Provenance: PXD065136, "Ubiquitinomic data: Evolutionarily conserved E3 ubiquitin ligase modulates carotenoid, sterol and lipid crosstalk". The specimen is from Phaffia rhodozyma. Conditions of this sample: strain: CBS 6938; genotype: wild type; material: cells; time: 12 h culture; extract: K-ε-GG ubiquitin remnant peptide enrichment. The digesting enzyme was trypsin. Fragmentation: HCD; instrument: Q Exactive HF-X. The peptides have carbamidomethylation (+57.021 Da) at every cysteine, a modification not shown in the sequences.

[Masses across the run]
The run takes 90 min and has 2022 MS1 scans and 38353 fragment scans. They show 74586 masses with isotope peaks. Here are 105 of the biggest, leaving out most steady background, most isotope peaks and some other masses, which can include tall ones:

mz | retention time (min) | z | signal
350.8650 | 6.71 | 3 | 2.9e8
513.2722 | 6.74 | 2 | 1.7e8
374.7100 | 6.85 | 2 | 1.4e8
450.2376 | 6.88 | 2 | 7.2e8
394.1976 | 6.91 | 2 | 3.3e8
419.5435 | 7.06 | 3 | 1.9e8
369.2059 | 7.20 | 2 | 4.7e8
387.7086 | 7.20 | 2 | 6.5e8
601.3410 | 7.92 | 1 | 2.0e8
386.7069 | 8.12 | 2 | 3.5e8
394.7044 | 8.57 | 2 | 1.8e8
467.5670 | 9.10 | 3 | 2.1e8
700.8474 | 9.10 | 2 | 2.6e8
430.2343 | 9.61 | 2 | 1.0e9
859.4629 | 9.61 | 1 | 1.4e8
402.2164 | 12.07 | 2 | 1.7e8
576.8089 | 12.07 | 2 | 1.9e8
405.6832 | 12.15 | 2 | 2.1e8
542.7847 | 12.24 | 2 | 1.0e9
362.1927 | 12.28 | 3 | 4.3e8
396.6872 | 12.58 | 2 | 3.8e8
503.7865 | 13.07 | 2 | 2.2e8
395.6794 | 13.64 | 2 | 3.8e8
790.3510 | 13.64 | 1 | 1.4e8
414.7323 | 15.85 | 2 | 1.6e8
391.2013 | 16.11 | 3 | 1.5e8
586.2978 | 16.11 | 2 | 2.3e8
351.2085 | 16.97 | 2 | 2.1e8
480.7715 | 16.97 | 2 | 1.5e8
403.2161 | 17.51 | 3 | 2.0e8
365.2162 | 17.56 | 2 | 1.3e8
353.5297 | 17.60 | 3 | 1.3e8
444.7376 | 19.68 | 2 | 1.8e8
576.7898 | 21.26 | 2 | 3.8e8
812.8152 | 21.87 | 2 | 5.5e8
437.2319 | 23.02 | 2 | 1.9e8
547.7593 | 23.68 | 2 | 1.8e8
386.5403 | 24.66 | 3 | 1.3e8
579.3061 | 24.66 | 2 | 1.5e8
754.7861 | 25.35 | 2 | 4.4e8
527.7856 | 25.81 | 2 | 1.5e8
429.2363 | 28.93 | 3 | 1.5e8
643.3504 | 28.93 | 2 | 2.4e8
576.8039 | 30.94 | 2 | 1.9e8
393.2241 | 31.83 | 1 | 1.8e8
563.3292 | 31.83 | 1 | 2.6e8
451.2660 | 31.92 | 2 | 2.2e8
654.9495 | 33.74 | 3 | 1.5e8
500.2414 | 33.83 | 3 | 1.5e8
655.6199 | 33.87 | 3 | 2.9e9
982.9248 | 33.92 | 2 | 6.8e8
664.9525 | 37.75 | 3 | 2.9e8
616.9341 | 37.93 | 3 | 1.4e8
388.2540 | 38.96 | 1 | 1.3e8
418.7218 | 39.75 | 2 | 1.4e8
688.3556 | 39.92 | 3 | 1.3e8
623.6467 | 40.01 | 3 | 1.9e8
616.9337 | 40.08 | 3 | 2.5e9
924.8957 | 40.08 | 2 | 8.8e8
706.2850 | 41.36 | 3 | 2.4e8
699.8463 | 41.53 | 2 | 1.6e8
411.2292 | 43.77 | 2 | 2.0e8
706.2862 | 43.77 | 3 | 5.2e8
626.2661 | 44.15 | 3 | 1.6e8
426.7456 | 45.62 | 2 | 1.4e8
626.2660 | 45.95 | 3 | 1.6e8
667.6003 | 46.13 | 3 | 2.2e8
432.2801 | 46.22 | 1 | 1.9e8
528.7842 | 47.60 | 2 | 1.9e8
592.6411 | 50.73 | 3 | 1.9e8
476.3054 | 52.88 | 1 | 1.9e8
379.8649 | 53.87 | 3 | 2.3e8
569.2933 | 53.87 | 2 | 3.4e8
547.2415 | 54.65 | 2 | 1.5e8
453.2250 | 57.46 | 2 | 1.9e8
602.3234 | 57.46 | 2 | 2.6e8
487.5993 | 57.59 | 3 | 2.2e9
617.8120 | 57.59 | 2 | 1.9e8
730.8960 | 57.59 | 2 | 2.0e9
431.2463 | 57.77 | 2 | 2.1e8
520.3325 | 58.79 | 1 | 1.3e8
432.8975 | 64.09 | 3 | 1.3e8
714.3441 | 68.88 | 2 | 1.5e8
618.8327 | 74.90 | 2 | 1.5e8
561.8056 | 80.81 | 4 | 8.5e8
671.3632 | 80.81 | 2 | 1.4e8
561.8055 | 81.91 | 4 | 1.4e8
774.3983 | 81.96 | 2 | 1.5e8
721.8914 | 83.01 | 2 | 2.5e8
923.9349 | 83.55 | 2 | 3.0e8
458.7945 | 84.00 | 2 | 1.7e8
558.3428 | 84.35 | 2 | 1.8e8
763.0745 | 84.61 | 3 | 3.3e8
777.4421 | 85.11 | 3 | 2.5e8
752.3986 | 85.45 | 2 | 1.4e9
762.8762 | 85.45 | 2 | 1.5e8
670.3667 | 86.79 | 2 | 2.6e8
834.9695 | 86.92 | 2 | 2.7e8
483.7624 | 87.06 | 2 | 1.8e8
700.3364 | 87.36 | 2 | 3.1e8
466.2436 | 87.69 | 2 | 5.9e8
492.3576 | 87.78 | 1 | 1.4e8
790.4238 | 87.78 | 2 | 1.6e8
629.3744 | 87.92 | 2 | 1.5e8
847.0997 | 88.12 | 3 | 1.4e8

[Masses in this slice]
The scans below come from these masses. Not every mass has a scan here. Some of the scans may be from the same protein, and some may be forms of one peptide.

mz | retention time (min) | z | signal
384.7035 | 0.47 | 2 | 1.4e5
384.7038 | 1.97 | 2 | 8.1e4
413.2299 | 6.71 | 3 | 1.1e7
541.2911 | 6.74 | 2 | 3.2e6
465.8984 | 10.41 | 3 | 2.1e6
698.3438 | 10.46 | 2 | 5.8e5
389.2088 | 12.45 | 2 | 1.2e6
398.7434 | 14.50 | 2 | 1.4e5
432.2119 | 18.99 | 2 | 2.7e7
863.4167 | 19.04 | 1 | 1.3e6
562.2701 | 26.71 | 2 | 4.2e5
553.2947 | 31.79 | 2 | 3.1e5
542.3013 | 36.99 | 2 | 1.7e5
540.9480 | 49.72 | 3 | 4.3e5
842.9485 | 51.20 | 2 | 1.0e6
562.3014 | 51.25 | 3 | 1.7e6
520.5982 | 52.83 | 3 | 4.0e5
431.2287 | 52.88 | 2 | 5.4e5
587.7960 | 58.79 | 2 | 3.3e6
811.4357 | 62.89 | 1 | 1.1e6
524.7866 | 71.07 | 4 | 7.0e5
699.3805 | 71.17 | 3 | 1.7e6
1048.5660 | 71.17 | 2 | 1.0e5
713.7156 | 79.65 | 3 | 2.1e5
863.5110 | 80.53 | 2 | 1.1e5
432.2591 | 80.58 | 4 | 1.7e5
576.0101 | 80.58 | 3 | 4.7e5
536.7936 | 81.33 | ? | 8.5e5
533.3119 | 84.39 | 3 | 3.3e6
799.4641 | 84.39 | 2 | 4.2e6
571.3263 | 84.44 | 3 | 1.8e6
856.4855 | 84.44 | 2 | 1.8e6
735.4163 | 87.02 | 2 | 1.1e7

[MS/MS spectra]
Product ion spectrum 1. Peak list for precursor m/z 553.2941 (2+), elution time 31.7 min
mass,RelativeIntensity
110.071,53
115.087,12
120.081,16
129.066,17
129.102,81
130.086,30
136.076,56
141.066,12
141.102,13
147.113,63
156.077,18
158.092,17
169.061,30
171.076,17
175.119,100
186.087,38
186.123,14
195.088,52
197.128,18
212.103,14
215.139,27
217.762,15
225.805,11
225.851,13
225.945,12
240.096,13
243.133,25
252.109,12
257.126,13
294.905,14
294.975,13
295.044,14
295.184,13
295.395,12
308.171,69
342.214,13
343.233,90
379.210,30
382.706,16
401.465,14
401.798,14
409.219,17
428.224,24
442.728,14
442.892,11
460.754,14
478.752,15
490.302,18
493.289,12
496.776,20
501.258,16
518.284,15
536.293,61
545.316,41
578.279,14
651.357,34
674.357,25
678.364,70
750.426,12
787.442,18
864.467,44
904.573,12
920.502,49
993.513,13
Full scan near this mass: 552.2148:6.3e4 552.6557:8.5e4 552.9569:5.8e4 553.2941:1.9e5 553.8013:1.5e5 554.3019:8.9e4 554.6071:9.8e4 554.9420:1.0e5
Candidate: GQK(gg)GMFPVK [0.99]
Protein: Protein (A0A0F7SQ67, Phaffia rhodozyma)
Identified fragments:
120.08	imm. F
129.10	y1-H2O
130.09	y1-NH3
147.11	y1
158.09	a2
169.06	b2-NH3
186.09	b2
343.23	y3
428.22	b3
460.75	y7++
490.30	y4
578.28	internal K(gg)GMF
678.36	y6
920.50	y7

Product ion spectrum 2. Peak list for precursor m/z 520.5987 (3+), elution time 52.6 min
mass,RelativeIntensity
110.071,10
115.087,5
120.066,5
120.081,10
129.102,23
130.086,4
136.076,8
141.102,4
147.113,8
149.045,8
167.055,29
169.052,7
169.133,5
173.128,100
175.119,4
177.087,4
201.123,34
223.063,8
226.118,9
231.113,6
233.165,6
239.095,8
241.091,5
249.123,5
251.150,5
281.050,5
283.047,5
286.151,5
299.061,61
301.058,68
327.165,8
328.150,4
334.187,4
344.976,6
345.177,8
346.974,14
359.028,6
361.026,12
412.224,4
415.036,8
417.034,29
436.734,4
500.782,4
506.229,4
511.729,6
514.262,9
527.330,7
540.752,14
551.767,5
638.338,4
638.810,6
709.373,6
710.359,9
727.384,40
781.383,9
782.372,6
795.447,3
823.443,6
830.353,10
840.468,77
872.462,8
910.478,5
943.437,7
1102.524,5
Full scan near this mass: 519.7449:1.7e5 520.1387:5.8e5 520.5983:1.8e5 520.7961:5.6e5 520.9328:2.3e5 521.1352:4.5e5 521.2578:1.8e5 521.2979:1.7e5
Candidate: unknown

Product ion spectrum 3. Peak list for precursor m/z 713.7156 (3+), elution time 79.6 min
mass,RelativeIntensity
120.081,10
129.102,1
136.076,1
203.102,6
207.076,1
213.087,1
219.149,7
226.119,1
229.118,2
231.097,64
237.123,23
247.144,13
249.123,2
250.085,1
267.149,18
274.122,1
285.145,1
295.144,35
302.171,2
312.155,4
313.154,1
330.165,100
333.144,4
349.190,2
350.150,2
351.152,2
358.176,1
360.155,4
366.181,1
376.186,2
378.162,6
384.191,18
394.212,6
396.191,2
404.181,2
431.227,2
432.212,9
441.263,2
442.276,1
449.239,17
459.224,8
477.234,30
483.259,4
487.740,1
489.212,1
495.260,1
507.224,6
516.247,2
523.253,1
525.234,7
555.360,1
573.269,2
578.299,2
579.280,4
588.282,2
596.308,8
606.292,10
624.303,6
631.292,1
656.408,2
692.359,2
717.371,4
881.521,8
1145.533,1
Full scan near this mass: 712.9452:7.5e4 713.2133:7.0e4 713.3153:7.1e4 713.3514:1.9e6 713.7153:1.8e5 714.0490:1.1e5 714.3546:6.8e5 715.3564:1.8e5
Candidate: (carb)-EAHHITLEGNIPQTLAPVR [0.25]
Protein: 60s ribosomal protein l21 (A0A0F7SSC6, Phaffia rhodozyma), if the peptide is right
Identified fragments:
441.26	y8++
442.28	y4
487.74	b8++
516.25	b9++
555.36	y5
573.27	b10++
631.29	b5
656.41	y6
881.52	y8
1145.53	b10

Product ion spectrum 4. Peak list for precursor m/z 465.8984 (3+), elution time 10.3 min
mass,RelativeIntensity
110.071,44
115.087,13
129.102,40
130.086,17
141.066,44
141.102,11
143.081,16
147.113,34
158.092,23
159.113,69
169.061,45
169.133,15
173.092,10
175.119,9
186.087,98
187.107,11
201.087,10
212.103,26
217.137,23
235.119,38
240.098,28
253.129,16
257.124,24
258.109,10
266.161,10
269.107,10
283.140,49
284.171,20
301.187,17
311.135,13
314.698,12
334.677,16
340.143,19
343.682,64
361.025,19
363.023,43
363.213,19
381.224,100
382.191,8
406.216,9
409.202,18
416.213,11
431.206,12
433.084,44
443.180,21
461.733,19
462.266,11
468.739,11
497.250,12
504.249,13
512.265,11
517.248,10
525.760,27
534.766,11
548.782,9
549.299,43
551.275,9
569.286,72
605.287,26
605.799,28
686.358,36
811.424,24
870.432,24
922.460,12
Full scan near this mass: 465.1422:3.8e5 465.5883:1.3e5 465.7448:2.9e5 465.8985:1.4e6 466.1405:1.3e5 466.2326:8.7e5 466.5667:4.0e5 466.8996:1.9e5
Candidate: ANAAEQK(gg)GMPHK [0.99]
Protein: 60s ribosomal protein l21 (A0A0F7SSC6, Phaffia rhodozyma)
Identified fragments:
110.07	imm. H
115.09	internal AA-CO
129.10	y1-H2O
130.09	y1-NH3
143.08	internal AA
147.11	y1
158.09	a2
169.06	b2-NH3
173.09	internal AE-CO
186.09	b2
201.09	internal AE
235.12	internal PH
240.10	b3-NH3
257.12	b3
258.11	internal EQ
266.16	y2-H2O
284.17	y2
311.14	b4-NH3
363.21	y3-H2O
381.22	y3
406.22	y6++
431.21	internal K(gg)GM
461.73	y7-NH3++
512.27	y4
525.76	y8-H2O++
534.77	y8++
569.29	y5
605.80	y10++
811.42	y6
922.46	y7-NH3

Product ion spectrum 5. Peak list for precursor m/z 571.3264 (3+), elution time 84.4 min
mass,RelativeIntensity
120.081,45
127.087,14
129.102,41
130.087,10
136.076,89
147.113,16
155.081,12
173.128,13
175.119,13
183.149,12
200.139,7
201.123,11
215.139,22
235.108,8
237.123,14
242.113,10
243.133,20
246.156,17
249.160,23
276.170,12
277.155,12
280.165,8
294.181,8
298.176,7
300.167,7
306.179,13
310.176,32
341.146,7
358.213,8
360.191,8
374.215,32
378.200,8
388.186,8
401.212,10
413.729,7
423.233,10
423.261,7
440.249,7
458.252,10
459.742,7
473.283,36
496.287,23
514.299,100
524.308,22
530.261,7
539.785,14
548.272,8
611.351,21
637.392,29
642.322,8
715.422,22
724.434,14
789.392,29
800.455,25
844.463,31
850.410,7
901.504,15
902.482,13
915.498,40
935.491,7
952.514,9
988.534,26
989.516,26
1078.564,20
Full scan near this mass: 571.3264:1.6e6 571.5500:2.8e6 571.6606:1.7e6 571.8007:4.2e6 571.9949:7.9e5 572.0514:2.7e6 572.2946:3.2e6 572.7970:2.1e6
Candidate: K(gg)GTIPLSTYLTIYK [0.99]
Protein: 60s ribosomal protein l21 (A0A0F7SSC6, Phaffia rhodozyma)
Identified fragments:
129.10	y1-H2O
130.09	y1-NH3
136.08	imm. Y
147.11	y1
280.17	internal PLS-H2O
298.18	internal PLS
300.17	b2
306.18	b5++
310.18	y2
360.19	internal TYL-H2O
378.20	internal TYL
401.21	b3
423.26	y3
496.29	b4-H2O
514.30	b4
524.31	y4
611.35	b5
637.39	y5
724.43	b6
800.46	y6
901.50	y7
988.53	y8
Further peaks fit a co-eluting peptide: GPSLFQGYFK (2+), giving b2 155.08, b3 242.11, y2 294.18, y5 642.32, y6 789.39, b8 850.41, y7 902.48

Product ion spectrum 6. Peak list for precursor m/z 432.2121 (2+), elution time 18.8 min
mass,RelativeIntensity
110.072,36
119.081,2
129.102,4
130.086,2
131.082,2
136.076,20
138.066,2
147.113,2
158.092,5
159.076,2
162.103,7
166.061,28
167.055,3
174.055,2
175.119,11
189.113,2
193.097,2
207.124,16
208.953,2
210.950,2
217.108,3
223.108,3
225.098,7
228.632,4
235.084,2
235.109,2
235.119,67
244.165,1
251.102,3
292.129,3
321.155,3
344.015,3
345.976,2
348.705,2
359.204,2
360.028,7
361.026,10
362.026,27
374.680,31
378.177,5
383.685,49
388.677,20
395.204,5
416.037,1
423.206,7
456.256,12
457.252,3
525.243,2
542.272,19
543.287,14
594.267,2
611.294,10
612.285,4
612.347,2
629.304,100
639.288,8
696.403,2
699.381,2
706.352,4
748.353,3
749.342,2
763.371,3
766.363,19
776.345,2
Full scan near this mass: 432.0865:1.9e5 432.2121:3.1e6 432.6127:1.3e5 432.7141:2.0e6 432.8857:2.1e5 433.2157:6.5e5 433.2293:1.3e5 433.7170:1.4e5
Candidate: PHSFGYR [0.99]
Protein: 60s ribosomal protein l21 (A0A0F7SSC6, Phaffia rhodozyma)
Identified fragments:
110.07	imm. H
136.08	imm. Y
158.09	y1-NH3
175.12	y1
207.12	a2
217.11	b2-H2O
225.10	internal HS
235.11	internal SF
235.12	b2
292.13	internal SFG
321.16	y2-NH3
374.68	y6-H2O++
378.18	y3-NH3
383.69	y6++
395.20	y3
423.21	precursor-H2O++
525.24	y4-NH3
542.27	y4
611.29	y5-H2O
629.30	y5
748.35	y6-H2O
749.34	y6-NH3
766.36	y6

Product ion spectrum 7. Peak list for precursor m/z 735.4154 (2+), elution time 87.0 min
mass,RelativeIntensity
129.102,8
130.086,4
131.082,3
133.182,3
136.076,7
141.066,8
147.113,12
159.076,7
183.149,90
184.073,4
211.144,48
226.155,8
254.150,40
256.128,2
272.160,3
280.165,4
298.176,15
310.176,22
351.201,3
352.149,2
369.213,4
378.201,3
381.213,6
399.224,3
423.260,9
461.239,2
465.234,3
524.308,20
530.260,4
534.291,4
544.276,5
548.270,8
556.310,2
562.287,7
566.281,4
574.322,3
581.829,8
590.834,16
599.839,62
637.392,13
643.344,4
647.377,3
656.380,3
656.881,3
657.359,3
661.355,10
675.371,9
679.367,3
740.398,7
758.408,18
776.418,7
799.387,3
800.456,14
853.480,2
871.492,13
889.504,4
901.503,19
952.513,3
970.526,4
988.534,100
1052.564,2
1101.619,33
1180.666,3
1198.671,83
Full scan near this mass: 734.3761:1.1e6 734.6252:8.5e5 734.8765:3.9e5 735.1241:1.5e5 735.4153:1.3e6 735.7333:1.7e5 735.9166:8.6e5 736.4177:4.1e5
Relative to scan 5, this peptide measures about 242.14 Da lighter. Shared peaks include scan 5's y1, y2, y3, y4, y5, y6, y7 and y8. Shifted by that mass: scan 5's b3 to 159.08 (b2 here), b4 to 272.16 (b3 here), b5 to 369.21 (b4 here).
Candidate: GTIPLSTYLTIYK [0.99]
Protein: 60s ribosomal protein l21 (A0A0F7SSC6, Phaffia rhodozyma)
Identified fragments:
129.10	y1-H2O
130.09	y1-NH3
131.08	a2
136.08	imm. Y
141.07	b2-H2O
147.11	y1
159.08	b2
183.15	internal IP-CO
211.14	internal IP
254.15	b3-H2O
272.16	b3
280.17	internal PLS-H2O
298.18	internal PLS
310.18	y2
351.20	b4-H2O
352.15	internal STY
369.21	b4
378.20	internal TYL
399.22	internal PLST
423.26	y3
465.23	internal LSTY
524.31	y4
562.29	internal PLSTY
590.83	y10-H2O++
599.84	y10++
637.39	y5
647.38	y11-H2O++
656.38	y11++
656.88	y11++ M+1
675.37	internal PLSTYL
800.46	y6
901.50	y7
970.53	y8-H2O
988.53	y8
1101.62	y9
1180.67	y10-H2O
1198.67	y10

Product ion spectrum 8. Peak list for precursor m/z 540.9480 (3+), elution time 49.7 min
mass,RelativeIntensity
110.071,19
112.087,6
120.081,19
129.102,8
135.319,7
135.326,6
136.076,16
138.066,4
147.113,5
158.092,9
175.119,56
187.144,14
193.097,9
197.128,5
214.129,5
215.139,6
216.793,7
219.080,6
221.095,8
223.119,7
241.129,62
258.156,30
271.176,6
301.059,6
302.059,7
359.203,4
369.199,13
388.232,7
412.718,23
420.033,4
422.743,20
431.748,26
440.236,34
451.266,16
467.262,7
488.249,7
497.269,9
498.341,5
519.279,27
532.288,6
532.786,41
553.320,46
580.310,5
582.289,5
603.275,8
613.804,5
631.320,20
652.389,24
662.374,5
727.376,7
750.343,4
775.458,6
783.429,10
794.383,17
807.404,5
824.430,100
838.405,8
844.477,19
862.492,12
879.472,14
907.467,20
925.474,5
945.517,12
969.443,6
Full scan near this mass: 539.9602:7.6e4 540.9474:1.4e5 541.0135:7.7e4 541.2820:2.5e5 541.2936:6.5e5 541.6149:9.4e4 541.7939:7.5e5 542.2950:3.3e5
Candidate: (pyro)-QLK(gg)DQQMVIAGHR [0.99]
Protein: Protein (A0A0F7SQ67, Phaffia rhodozyma)
Identified fragments:
110.07	imm. H
112.09	imm. R-NH3
158.09	y1-NH3
175.12	y1
197.13	a2
369.20	y3
440.24	y4
467.26	b3
553.32	y5
582.29	b4
652.39	y6
783.43	y7
838.41	b6
969.44	b7

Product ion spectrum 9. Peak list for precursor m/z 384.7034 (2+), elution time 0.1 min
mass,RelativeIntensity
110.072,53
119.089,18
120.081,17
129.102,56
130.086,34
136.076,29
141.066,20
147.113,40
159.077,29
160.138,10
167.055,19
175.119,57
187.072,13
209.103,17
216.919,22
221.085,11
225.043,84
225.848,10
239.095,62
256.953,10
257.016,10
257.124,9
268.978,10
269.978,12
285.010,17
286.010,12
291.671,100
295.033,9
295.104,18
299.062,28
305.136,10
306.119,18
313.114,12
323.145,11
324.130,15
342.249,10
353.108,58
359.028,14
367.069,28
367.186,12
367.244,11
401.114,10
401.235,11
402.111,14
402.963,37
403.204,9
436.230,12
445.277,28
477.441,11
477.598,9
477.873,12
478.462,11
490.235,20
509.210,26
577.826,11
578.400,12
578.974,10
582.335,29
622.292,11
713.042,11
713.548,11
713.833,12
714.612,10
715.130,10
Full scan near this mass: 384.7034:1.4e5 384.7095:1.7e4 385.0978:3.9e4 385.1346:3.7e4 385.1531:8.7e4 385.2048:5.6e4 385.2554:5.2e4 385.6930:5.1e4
Candidate: GEHANLK [0.95]
Protein: 60s ribosomal protein l21 (A0A0F7SSC6, Phaffia rhodozyma)
Identified fragments:
110.07	imm. H
129.10	y1-H2O
130.09	y1-NH3
147.11	y1
159.08	a2
187.07	b2
291.67	y5++
306.12	b3-H2O
323.15	internal HAN
324.13	b3
436.23	internal HANL
445.28	y4
509.21	b5
582.34	y5
622.29	b6

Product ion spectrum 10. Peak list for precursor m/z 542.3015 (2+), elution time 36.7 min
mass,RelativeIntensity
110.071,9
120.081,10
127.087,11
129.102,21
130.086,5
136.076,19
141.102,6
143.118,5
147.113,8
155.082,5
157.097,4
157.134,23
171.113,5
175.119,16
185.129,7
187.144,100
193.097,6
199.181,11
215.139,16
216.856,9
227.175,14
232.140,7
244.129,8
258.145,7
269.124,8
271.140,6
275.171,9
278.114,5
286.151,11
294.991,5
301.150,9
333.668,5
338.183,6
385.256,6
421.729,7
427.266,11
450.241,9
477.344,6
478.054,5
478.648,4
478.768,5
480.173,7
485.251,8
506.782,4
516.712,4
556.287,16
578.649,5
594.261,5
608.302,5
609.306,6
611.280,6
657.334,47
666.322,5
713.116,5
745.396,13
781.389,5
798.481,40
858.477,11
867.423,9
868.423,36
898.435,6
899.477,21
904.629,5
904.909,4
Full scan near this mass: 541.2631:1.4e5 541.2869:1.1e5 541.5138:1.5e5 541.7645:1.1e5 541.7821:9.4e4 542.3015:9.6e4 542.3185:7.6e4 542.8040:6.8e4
Candidate: ALK(gg)TAFYR [0.99]
Protein: Protein (A0A0F7SQ67, Phaffia rhodozyma)
Identified fragments:
120.08	imm. F
136.08	imm. Y
157.13	a2
175.12	y1
185.13	b2
338.18	y2
427.27	b3
450.24	y6++
485.25	y3
506.78	y7++
556.29	y4
657.33	y5
899.48	y6

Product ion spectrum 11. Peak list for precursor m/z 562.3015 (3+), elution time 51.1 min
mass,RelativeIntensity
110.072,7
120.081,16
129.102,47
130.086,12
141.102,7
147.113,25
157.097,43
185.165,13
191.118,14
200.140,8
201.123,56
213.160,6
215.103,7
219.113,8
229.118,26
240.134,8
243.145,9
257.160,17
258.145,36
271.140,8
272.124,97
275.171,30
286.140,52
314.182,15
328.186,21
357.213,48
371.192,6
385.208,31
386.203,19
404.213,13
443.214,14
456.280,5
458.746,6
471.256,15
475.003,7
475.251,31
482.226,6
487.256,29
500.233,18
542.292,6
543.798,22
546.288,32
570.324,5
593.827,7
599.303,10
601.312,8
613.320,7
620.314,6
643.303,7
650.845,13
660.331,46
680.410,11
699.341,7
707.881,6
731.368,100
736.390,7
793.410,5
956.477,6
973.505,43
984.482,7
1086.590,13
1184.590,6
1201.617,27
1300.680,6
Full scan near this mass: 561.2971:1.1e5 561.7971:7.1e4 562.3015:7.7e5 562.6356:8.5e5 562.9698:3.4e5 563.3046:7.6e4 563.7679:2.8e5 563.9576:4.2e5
Candidate: VGDIVDIK(gg)ANAAEQK [0.99]
Protein: 60s ribosomal protein l21 (A0A0F7SSC6, Phaffia rhodozyma)
Identified fragments:
129.10	a2
130.09	y1-NH3
147.11	y1
157.10	b2
185.17	internal IV-CO
201.12	internal DI-CO
213.16	internal IV
215.10	internal VD
229.12	internal DI
257.16	y2-H2O
258.15	y2-NH3
272.12	b3
275.17	y2
286.14	internal GDI
314.18	internal K(gg)A
328.19	internal DIV
357.21	a4
385.21	b4
386.20	y3-H2O
404.21	y3
443.21	internal DIVD
471.26	internal DIK(gg)
475.25	y4
487.26	y8++
542.29	internal DIK(gg)A
543.80	y9++
546.29	y5
570.32	internal VDIK(gg)
599.30	b6
601.31	y10++
643.30	y6-NH3
650.85	y11++
660.33	y6
731.37	y7
793.41	y14++
956.48	y8-NH3
973.51	y8
1086.59	y9
1184.59	y10-NH3
1201.62	y10
1300.68	y11

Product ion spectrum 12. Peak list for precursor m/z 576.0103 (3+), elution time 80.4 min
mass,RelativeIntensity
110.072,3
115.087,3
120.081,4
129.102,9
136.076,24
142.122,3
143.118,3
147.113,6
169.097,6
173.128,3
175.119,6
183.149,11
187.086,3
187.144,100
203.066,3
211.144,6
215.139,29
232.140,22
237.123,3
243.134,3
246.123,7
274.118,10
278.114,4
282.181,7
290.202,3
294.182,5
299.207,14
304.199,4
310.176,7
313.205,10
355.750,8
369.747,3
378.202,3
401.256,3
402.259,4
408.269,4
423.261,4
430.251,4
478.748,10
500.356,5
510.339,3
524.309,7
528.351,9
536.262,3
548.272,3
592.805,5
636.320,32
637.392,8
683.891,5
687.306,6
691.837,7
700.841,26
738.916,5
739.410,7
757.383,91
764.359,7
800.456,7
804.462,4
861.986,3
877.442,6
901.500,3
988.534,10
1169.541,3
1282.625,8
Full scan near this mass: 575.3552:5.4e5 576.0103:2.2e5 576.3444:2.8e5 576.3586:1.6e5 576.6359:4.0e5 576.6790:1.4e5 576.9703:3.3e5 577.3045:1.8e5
Against scan 7, this peptide measures about 256.19 Da heavier. The peaks in common include scan 7's y1, y2, y3, y4, y5, y6, y7 and y8. Shifted by that mass: scan 7's b3 to 528.35 (b5 here).
Candidate: KKGTIPLSTYLTIYK [0.99]
Protein: 60s ribosomal protein l21 (A0A0F7SSC6, Phaffia rhodozyma)
Identified fragments:
129.10	b2++
136.08	imm. Y
147.11	y1
304.20	b6-H2O++
310.18	y2
313.21	b6++
369.75	b7++
423.26	y3
500.36	a5
510.34	b5-H2O
524.31	y4
528.35	b5
637.39	y5
800.46	y6
901.50	y7
988.53	y8

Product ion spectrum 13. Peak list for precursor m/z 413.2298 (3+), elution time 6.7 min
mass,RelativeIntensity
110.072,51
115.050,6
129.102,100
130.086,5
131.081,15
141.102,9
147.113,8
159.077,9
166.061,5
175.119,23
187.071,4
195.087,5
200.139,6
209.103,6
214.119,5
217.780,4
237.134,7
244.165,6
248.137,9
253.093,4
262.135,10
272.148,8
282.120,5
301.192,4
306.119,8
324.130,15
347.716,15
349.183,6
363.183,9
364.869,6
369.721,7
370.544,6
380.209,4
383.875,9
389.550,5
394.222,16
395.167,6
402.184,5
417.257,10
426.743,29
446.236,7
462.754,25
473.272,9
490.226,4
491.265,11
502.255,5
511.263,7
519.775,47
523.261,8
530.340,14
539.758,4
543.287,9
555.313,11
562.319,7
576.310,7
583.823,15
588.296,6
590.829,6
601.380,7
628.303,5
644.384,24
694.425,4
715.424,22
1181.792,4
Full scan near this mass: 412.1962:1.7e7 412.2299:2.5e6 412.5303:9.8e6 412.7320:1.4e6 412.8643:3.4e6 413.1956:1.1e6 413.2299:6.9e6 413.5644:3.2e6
Candidate: AKGEHANLK(gg)R [0.99]
Protein: 60s ribosomal protein l21 (A0A0F7SSC6, Phaffia rhodozyma)
Identified fragments:
110.07	imm. H
175.12	y1
200.14	b2
262.14	b5++
306.12	internal GEH-H2O
324.13	internal GEH
389.55	y9+++
395.17	internal GEHA
417.26	y2
426.74	y6++
491.27	y7++
511.26	y8-NH3++
519.78	y8++
523.26	b5
530.34	y3
583.82	y9++
644.38	y4
715.42	y5

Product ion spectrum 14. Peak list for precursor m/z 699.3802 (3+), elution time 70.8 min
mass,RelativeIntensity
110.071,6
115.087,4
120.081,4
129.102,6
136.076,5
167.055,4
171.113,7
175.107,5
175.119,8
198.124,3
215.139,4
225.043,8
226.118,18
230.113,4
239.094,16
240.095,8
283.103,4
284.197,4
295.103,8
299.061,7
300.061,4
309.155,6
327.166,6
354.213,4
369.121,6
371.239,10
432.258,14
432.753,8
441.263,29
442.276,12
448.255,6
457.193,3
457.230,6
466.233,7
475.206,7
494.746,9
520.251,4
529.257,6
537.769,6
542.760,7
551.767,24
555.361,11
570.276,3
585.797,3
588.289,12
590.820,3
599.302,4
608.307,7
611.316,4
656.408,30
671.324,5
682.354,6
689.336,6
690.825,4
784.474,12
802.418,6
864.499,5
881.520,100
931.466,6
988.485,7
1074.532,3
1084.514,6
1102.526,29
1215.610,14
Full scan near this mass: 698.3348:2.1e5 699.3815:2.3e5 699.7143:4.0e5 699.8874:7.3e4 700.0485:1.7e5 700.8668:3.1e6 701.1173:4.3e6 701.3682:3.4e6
Candidate: EAHHITLEGNIPQTLAPVR [0.99]
Protein: 60s ribosomal protein l21 (A0A0F7SSC6, Phaffia rhodozyma)
Identified fragments:
110.07	imm. H
175.12	y1
198.12	internal PQ-CO
215.14	internal IT
226.12	internal PQ
230.11	internal QT
309.16	internal PQT-H2O
327.17	internal PQT
354.21	y3-NH3
371.24	y3
432.26	y8-H2O++
432.75	y8-NH3++
441.26	y8++
442.28	y4
457.19	b4-H2O
457.23	b8-H2O++
466.23	b8++
475.21	b4
494.75	b9++
542.76	b10-H2O++
551.77	b10++
555.36	y5
570.28	b5-H2O
588.29	b5
599.30	b11-H2O++
608.31	b11++
656.41	y6
671.32	b6-H2O
689.34	b6
784.47	y7
802.42	b7
864.50	y8-NH3
881.52	y8
931.47	b8
988.49	b9
1074.53	a10
1084.51	b10-H2O
1102.53	b10
1215.61	b11

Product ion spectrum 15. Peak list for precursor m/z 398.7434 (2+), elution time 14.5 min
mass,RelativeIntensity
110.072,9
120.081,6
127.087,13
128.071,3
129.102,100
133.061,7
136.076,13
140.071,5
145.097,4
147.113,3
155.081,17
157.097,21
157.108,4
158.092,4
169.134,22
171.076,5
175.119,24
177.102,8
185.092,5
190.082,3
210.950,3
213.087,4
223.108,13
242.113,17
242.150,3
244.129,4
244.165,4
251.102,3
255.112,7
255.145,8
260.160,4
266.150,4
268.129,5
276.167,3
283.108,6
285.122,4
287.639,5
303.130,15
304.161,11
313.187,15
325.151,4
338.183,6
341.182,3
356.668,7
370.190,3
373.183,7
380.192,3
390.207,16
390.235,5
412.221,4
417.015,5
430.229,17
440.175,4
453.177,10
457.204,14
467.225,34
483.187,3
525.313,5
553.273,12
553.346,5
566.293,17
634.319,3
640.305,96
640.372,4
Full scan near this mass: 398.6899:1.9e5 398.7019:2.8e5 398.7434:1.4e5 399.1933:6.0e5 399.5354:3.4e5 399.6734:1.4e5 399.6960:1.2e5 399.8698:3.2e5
Candidate: RSPALPR [0.90]
Protein: 60s ribosomal protein l21 (A0A0F7SSC6, Phaffia rhodozyma)
Identified fragments:
157.11	y1-H2O
158.09	y1-NH3
175.12	y1
255.15	y2-NH3
390.24	precursor-NH3++
525.31	b5
553.35	y5
640.37	y6

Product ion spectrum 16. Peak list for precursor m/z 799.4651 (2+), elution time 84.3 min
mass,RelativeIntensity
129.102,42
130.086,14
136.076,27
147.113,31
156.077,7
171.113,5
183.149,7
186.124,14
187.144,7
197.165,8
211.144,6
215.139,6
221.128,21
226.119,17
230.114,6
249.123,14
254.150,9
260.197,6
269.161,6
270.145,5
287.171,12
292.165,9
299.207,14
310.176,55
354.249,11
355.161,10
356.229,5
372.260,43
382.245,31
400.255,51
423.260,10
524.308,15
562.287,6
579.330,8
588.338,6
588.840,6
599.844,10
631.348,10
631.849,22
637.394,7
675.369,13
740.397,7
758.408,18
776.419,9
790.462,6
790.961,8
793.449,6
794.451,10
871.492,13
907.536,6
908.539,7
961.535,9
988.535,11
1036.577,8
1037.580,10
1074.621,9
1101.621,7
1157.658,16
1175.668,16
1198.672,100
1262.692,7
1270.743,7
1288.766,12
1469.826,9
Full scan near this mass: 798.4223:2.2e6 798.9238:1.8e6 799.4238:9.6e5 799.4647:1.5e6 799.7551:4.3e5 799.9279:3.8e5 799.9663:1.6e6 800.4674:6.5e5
Against scan 5, this peptide measures about 114.04 Da lighter. Shared peaks include that scan's y1, y2, y3, y4, y5 and y8. Moved by the same mass: scan 5's b2 to 186.12, b3 to 287.17, b4 to 400.26.
Candidate: KGTIPLSTYLTIYK [0.99]
Protein: 60s ribosomal protein l21 (A0A0F7SSC6, Phaffia rhodozyma)
Identified fragments:
129.10	y1-H2O
130.09	y1-NH3
136.08	imm. Y
147.11	y1
183.15	internal IP-CO
186.12	b2
187.14	internal TI-CO
211.14	internal IP
215.14	internal TI
269.16	b3-H2O
270.15	b3-NH3
287.17	b3
292.17	y2-H2O
310.18	y2
372.26	a4
382.25	b4-H2O
400.26	b4
423.26	y3
524.31	y4
562.29	internal PLSTY
579.33	b11-H2O++
588.34	b11++
588.84	b11++ M+1
599.84	y10++
637.39	y5
675.37	internal PLSTYL
790.46	precursor-H2O++
790.96	precursor-H2O++ M+1
961.54	b9
988.54	y8
1074.62	b10
1101.62	y9
1157.66	b11-H2O
1175.67	b11
1198.67	y10
1270.74	b12-H2O
1469.83	y13

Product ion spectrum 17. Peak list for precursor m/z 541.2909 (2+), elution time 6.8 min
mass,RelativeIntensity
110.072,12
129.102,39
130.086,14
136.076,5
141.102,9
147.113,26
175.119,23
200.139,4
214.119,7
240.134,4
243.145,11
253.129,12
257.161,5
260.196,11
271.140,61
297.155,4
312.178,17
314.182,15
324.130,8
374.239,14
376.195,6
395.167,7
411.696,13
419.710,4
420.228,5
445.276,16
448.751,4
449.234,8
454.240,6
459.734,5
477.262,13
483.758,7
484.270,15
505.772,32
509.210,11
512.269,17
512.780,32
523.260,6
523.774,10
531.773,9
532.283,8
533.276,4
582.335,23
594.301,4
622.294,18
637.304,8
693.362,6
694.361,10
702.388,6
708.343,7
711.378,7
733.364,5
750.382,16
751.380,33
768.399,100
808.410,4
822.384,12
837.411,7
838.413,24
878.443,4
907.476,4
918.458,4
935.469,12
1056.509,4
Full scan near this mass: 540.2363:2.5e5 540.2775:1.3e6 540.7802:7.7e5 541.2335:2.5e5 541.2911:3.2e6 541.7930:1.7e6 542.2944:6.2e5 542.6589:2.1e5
Relative to scan 9, the neutral mass is about 313.17 Da heavier. Shared peaks include scan 9's y1, y4 and y5. Shifted by that mass: scan 9's b3 to 637.30 (b5 here), b5 to 822.38 (b7 here), b6 to 935.47 (b8 here).
Candidate: AK(gg)GEHANLK [0.99]
Protein: 60s ribosomal protein l21 (A0A0F7SSC6, Phaffia rhodozyma)
Identified fragments:
110.07	imm. H
129.10	y1-H2O
130.09	y1-NH3
147.11	y1
260.20	y2
297.16	b2-NH3
314.18	b2
324.13	internal GEH
374.24	y3
395.17	internal GEHA
411.70	b7++
445.28	y4
505.77	y8++
532.28	precursor-H2O++
582.34	y5
637.30	b5
693.36	y6-H2O
708.34	b6
711.38	y6
750.38	y7-H2O
768.40	y7
822.38	b7
907.48	a8
935.47	b8

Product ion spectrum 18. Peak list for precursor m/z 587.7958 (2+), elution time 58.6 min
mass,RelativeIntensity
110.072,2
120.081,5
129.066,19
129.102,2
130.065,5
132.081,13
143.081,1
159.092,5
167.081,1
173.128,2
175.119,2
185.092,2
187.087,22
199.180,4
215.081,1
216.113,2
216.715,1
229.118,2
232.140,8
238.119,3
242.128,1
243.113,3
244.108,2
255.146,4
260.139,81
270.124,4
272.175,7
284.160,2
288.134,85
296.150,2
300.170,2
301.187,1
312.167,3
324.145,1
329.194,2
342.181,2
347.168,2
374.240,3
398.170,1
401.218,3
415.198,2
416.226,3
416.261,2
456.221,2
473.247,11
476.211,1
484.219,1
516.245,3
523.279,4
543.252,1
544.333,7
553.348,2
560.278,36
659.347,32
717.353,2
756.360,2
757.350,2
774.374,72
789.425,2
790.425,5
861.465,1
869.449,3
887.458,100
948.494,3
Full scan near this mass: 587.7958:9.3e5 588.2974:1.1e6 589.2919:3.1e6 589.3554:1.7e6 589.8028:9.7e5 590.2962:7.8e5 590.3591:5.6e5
Candidate: TWIDVSGSGPR [0.99]
Protein: Protein (A0A0F7SQ67, Phaffia rhodozyma)
Identified fragments:
159.09	imm. W
175.12	y1
229.12	internal ID
255.15	y2-NH3
260.14	a2
270.12	b2-H2O
272.18	y2
288.13	b2
300.17	internal WI
312.17	y3-NH3
329.19	y3
401.22	b3
415.20	internal WID
416.23	y4
456.22	y5-NH3
473.25	y5
516.25	b4
543.25	y6-NH3
560.28	y6
659.35	y7
756.36	y8-H2O
757.35	y8-NH3
774.37	y8
869.45	y9-H2O
887.46	y9

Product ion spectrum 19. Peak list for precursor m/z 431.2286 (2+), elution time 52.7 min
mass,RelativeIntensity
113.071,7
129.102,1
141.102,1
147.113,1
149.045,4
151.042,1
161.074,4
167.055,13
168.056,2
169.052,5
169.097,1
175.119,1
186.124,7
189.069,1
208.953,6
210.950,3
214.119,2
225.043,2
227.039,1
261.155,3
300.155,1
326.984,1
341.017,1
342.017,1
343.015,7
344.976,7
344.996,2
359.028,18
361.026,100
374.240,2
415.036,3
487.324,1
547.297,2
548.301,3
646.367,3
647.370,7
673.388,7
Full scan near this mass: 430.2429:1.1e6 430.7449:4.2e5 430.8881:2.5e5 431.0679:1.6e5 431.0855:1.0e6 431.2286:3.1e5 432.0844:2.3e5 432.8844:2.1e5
Candidate: GMGELLGGK [0.90]
Protein: Zn(2)-C6 fungal-type DNA-binding domain (A0A0F7SWH6, Phaffia rhodozyma)
Identified fragments:
129.10	y1-H2O
147.11	y1
161.07	a2
186.12	y2-H2O
189.07	b2
261.16	y3
374.24	y4
487.32	y5
673.39	y7

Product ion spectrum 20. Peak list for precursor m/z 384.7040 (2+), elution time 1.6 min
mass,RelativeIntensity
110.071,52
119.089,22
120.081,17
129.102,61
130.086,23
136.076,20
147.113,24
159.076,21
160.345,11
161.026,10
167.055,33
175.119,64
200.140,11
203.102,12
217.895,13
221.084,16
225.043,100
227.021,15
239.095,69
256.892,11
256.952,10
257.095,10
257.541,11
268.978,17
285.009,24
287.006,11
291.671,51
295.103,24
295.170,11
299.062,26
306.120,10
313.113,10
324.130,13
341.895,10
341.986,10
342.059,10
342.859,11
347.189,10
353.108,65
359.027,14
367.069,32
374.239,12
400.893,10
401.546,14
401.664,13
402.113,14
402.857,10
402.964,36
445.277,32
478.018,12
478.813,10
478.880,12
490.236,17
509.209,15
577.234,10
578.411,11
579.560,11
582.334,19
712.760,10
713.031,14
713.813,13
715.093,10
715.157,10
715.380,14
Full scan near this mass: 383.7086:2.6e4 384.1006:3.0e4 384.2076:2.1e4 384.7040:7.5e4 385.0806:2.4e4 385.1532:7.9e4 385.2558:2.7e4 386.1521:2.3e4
The same precursor as scan 9, but 2 min later. Shared peaks include scan 9's b3, b5, y1, y4, y5 and y5++.
Candidate: GEHANLK [0.99]
Protein: 60s ribosomal protein l21 (A0A0F7SSC6, Phaffia rhodozyma)
Identified fragments:
110.07	imm. H
129.10	y1-H2O
130.09	y1-NH3
147.11	y1
159.08	a2
291.67	y5++
306.12	b3-H2O
324.13	b3
347.19	y6-H2O++
374.24	y3
445.28	y4
509.21	b5
582.33	y5

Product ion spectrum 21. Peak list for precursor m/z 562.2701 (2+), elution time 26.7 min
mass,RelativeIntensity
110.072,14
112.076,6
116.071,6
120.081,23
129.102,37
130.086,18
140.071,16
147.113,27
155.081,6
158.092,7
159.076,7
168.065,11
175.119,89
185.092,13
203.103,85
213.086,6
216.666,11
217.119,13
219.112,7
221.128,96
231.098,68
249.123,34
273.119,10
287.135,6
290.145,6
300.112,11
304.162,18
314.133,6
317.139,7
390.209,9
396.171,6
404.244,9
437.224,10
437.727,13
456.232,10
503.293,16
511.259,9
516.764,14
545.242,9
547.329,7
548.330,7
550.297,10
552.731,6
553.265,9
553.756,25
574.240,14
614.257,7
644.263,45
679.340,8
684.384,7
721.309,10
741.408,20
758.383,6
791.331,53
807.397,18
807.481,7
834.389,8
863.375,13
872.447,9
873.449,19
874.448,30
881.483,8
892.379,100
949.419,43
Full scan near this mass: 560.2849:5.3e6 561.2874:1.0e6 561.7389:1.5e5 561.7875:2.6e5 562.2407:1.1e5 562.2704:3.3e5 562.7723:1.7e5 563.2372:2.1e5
Candidate: CRQEFLDR [0.99]
Protein: 60s ribosomal protein l21 (A0A0F7SSC6, Phaffia rhodozyma)
Identified fragments:
120.08	imm. F
158.09	y1-NH3
175.12	y1
273.12	y2-NH3
290.15	y2
300.11	b2-NH3
317.14	b2
550.30	y4
553.27	precursor-H2O++
553.76	precursor-NH3++
574.24	b4
679.34	y5
721.31	b5
807.40	y6
834.39	b6
949.42	b7

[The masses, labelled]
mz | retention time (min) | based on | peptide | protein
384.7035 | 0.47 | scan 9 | GEHANLK | 60s ribosomal protein l21 (A0A0F7SSC6)
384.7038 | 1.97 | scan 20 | GEHANLK | 60s ribosomal protein l21 (A0A0F7SSC6)
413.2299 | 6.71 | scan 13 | AKGEHANLK(gg)R | 60s ribosomal protein l21 (A0A0F7SSC6)
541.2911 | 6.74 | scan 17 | AK(gg)GEHANLK | 60s ribosomal protein l21 (A0A0F7SSC6)
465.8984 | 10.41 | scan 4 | ANAAEQK(gg)GMPHK | 60s ribosomal protein l21 (A0A0F7SSC6)
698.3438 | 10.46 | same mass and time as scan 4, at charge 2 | ANAAEQK(gg)GMPHK | 60s ribosomal protein l21 (A0A0F7SSC6)
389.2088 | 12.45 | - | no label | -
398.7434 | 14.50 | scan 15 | RSPALPR | 60s ribosomal protein l21 (A0A0F7SSC6)
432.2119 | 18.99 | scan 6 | PHSFGYR | 60s ribosomal protein l21 (A0A0F7SSC6)
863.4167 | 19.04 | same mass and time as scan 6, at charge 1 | PHSFGYR | 60s ribosomal protein l21 (A0A0F7SSC6)
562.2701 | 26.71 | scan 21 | CRQEFLDR | 60s ribosomal protein l21 (A0A0F7SSC6)
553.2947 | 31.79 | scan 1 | GQK(gg)GMFPVK | Protein (A0A0F7SQ67)
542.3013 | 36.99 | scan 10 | ALK(gg)TAFYR | Protein (A0A0F7SQ67)
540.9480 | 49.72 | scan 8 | (pyro)-QLK(gg)DQQMVIAGHR | Protein (A0A0F7SQ67)
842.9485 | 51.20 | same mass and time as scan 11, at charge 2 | VGDIVDIK(gg)ANAAEQK | 60s ribosomal protein l21 (A0A0F7SSC6)
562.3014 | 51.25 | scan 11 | VGDIVDIK(gg)ANAAEQK | 60s ribosomal protein l21 (A0A0F7SSC6)
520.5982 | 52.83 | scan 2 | no label | -
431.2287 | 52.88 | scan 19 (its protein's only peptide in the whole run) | GMGELLGGK | Zn(2)-C6 fungal-type DNA-binding domain (A0A0F7SWH6) (rests on one peptide)
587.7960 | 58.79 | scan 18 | TWIDVSGSGPR | Protein (A0A0F7SQ67)
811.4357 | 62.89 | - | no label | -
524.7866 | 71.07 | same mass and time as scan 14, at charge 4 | EAHHITLEGNIPQTLAPVR | 60s ribosomal protein l21 (A0A0F7SSC6)
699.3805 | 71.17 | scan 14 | EAHHITLEGNIPQTLAPVR | 60s ribosomal protein l21 (A0A0F7SSC6)
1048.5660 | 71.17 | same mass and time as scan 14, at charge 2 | EAHHITLEGNIPQTLAPVR | 60s ribosomal protein l21 (A0A0F7SSC6)
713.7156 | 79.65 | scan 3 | (carb)-EAHHITLEGNIPQTLAPVR (only a guess) | 60s ribosomal protein l21 (A0A0F7SSC6), if the peptide is right
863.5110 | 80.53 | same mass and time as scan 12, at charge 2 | KKGTIPLSTYLTIYK | 60s ribosomal protein l21 (A0A0F7SSC6)
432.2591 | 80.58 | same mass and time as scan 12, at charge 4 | KKGTIPLSTYLTIYK | 60s ribosomal protein l21 (A0A0F7SSC6)
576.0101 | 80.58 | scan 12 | KKGTIPLSTYLTIYK | 60s ribosomal protein l21 (A0A0F7SSC6)
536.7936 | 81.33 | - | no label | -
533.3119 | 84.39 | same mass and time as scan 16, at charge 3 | KGTIPLSTYLTIYK | 60s ribosomal protein l21 (A0A0F7SSC6)
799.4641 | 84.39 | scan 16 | KGTIPLSTYLTIYK | 60s ribosomal protein l21 (A0A0F7SSC6)
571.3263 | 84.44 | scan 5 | K(gg)GTIPLSTYLTIYK | 60s ribosomal protein l21 (A0A0F7SSC6)
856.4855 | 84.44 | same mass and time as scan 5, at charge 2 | K(gg)GTIPLSTYLTIYK | 60s ribosomal protein l21 (A0A0F7SSC6)
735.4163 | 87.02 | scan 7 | GTIPLSTYLTIYK | 60s ribosomal protein l21 (A0A0F7SSC6)

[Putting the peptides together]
- Scans 1, 8, 10 and 18: 4 peptides of Protein (A0A0F7SQ67, Phaffia rhodozyma). These scans cover residues 230-237, 275-283, 377-387 and 392-404 of its 479 residues.
- Scans 4, 5, 6, 7, 9, 11, 12, 13, 14, 15, 16, 17, 20 and 21: 12 peptides of 60s ribosomal protein l21 (A0A0F7SSC6, Phaffia rhodozyma). These scans cover residues 2-8, 21-55, 101-108 and 121-155 of its 160 residues. Scan 3 may belong here too.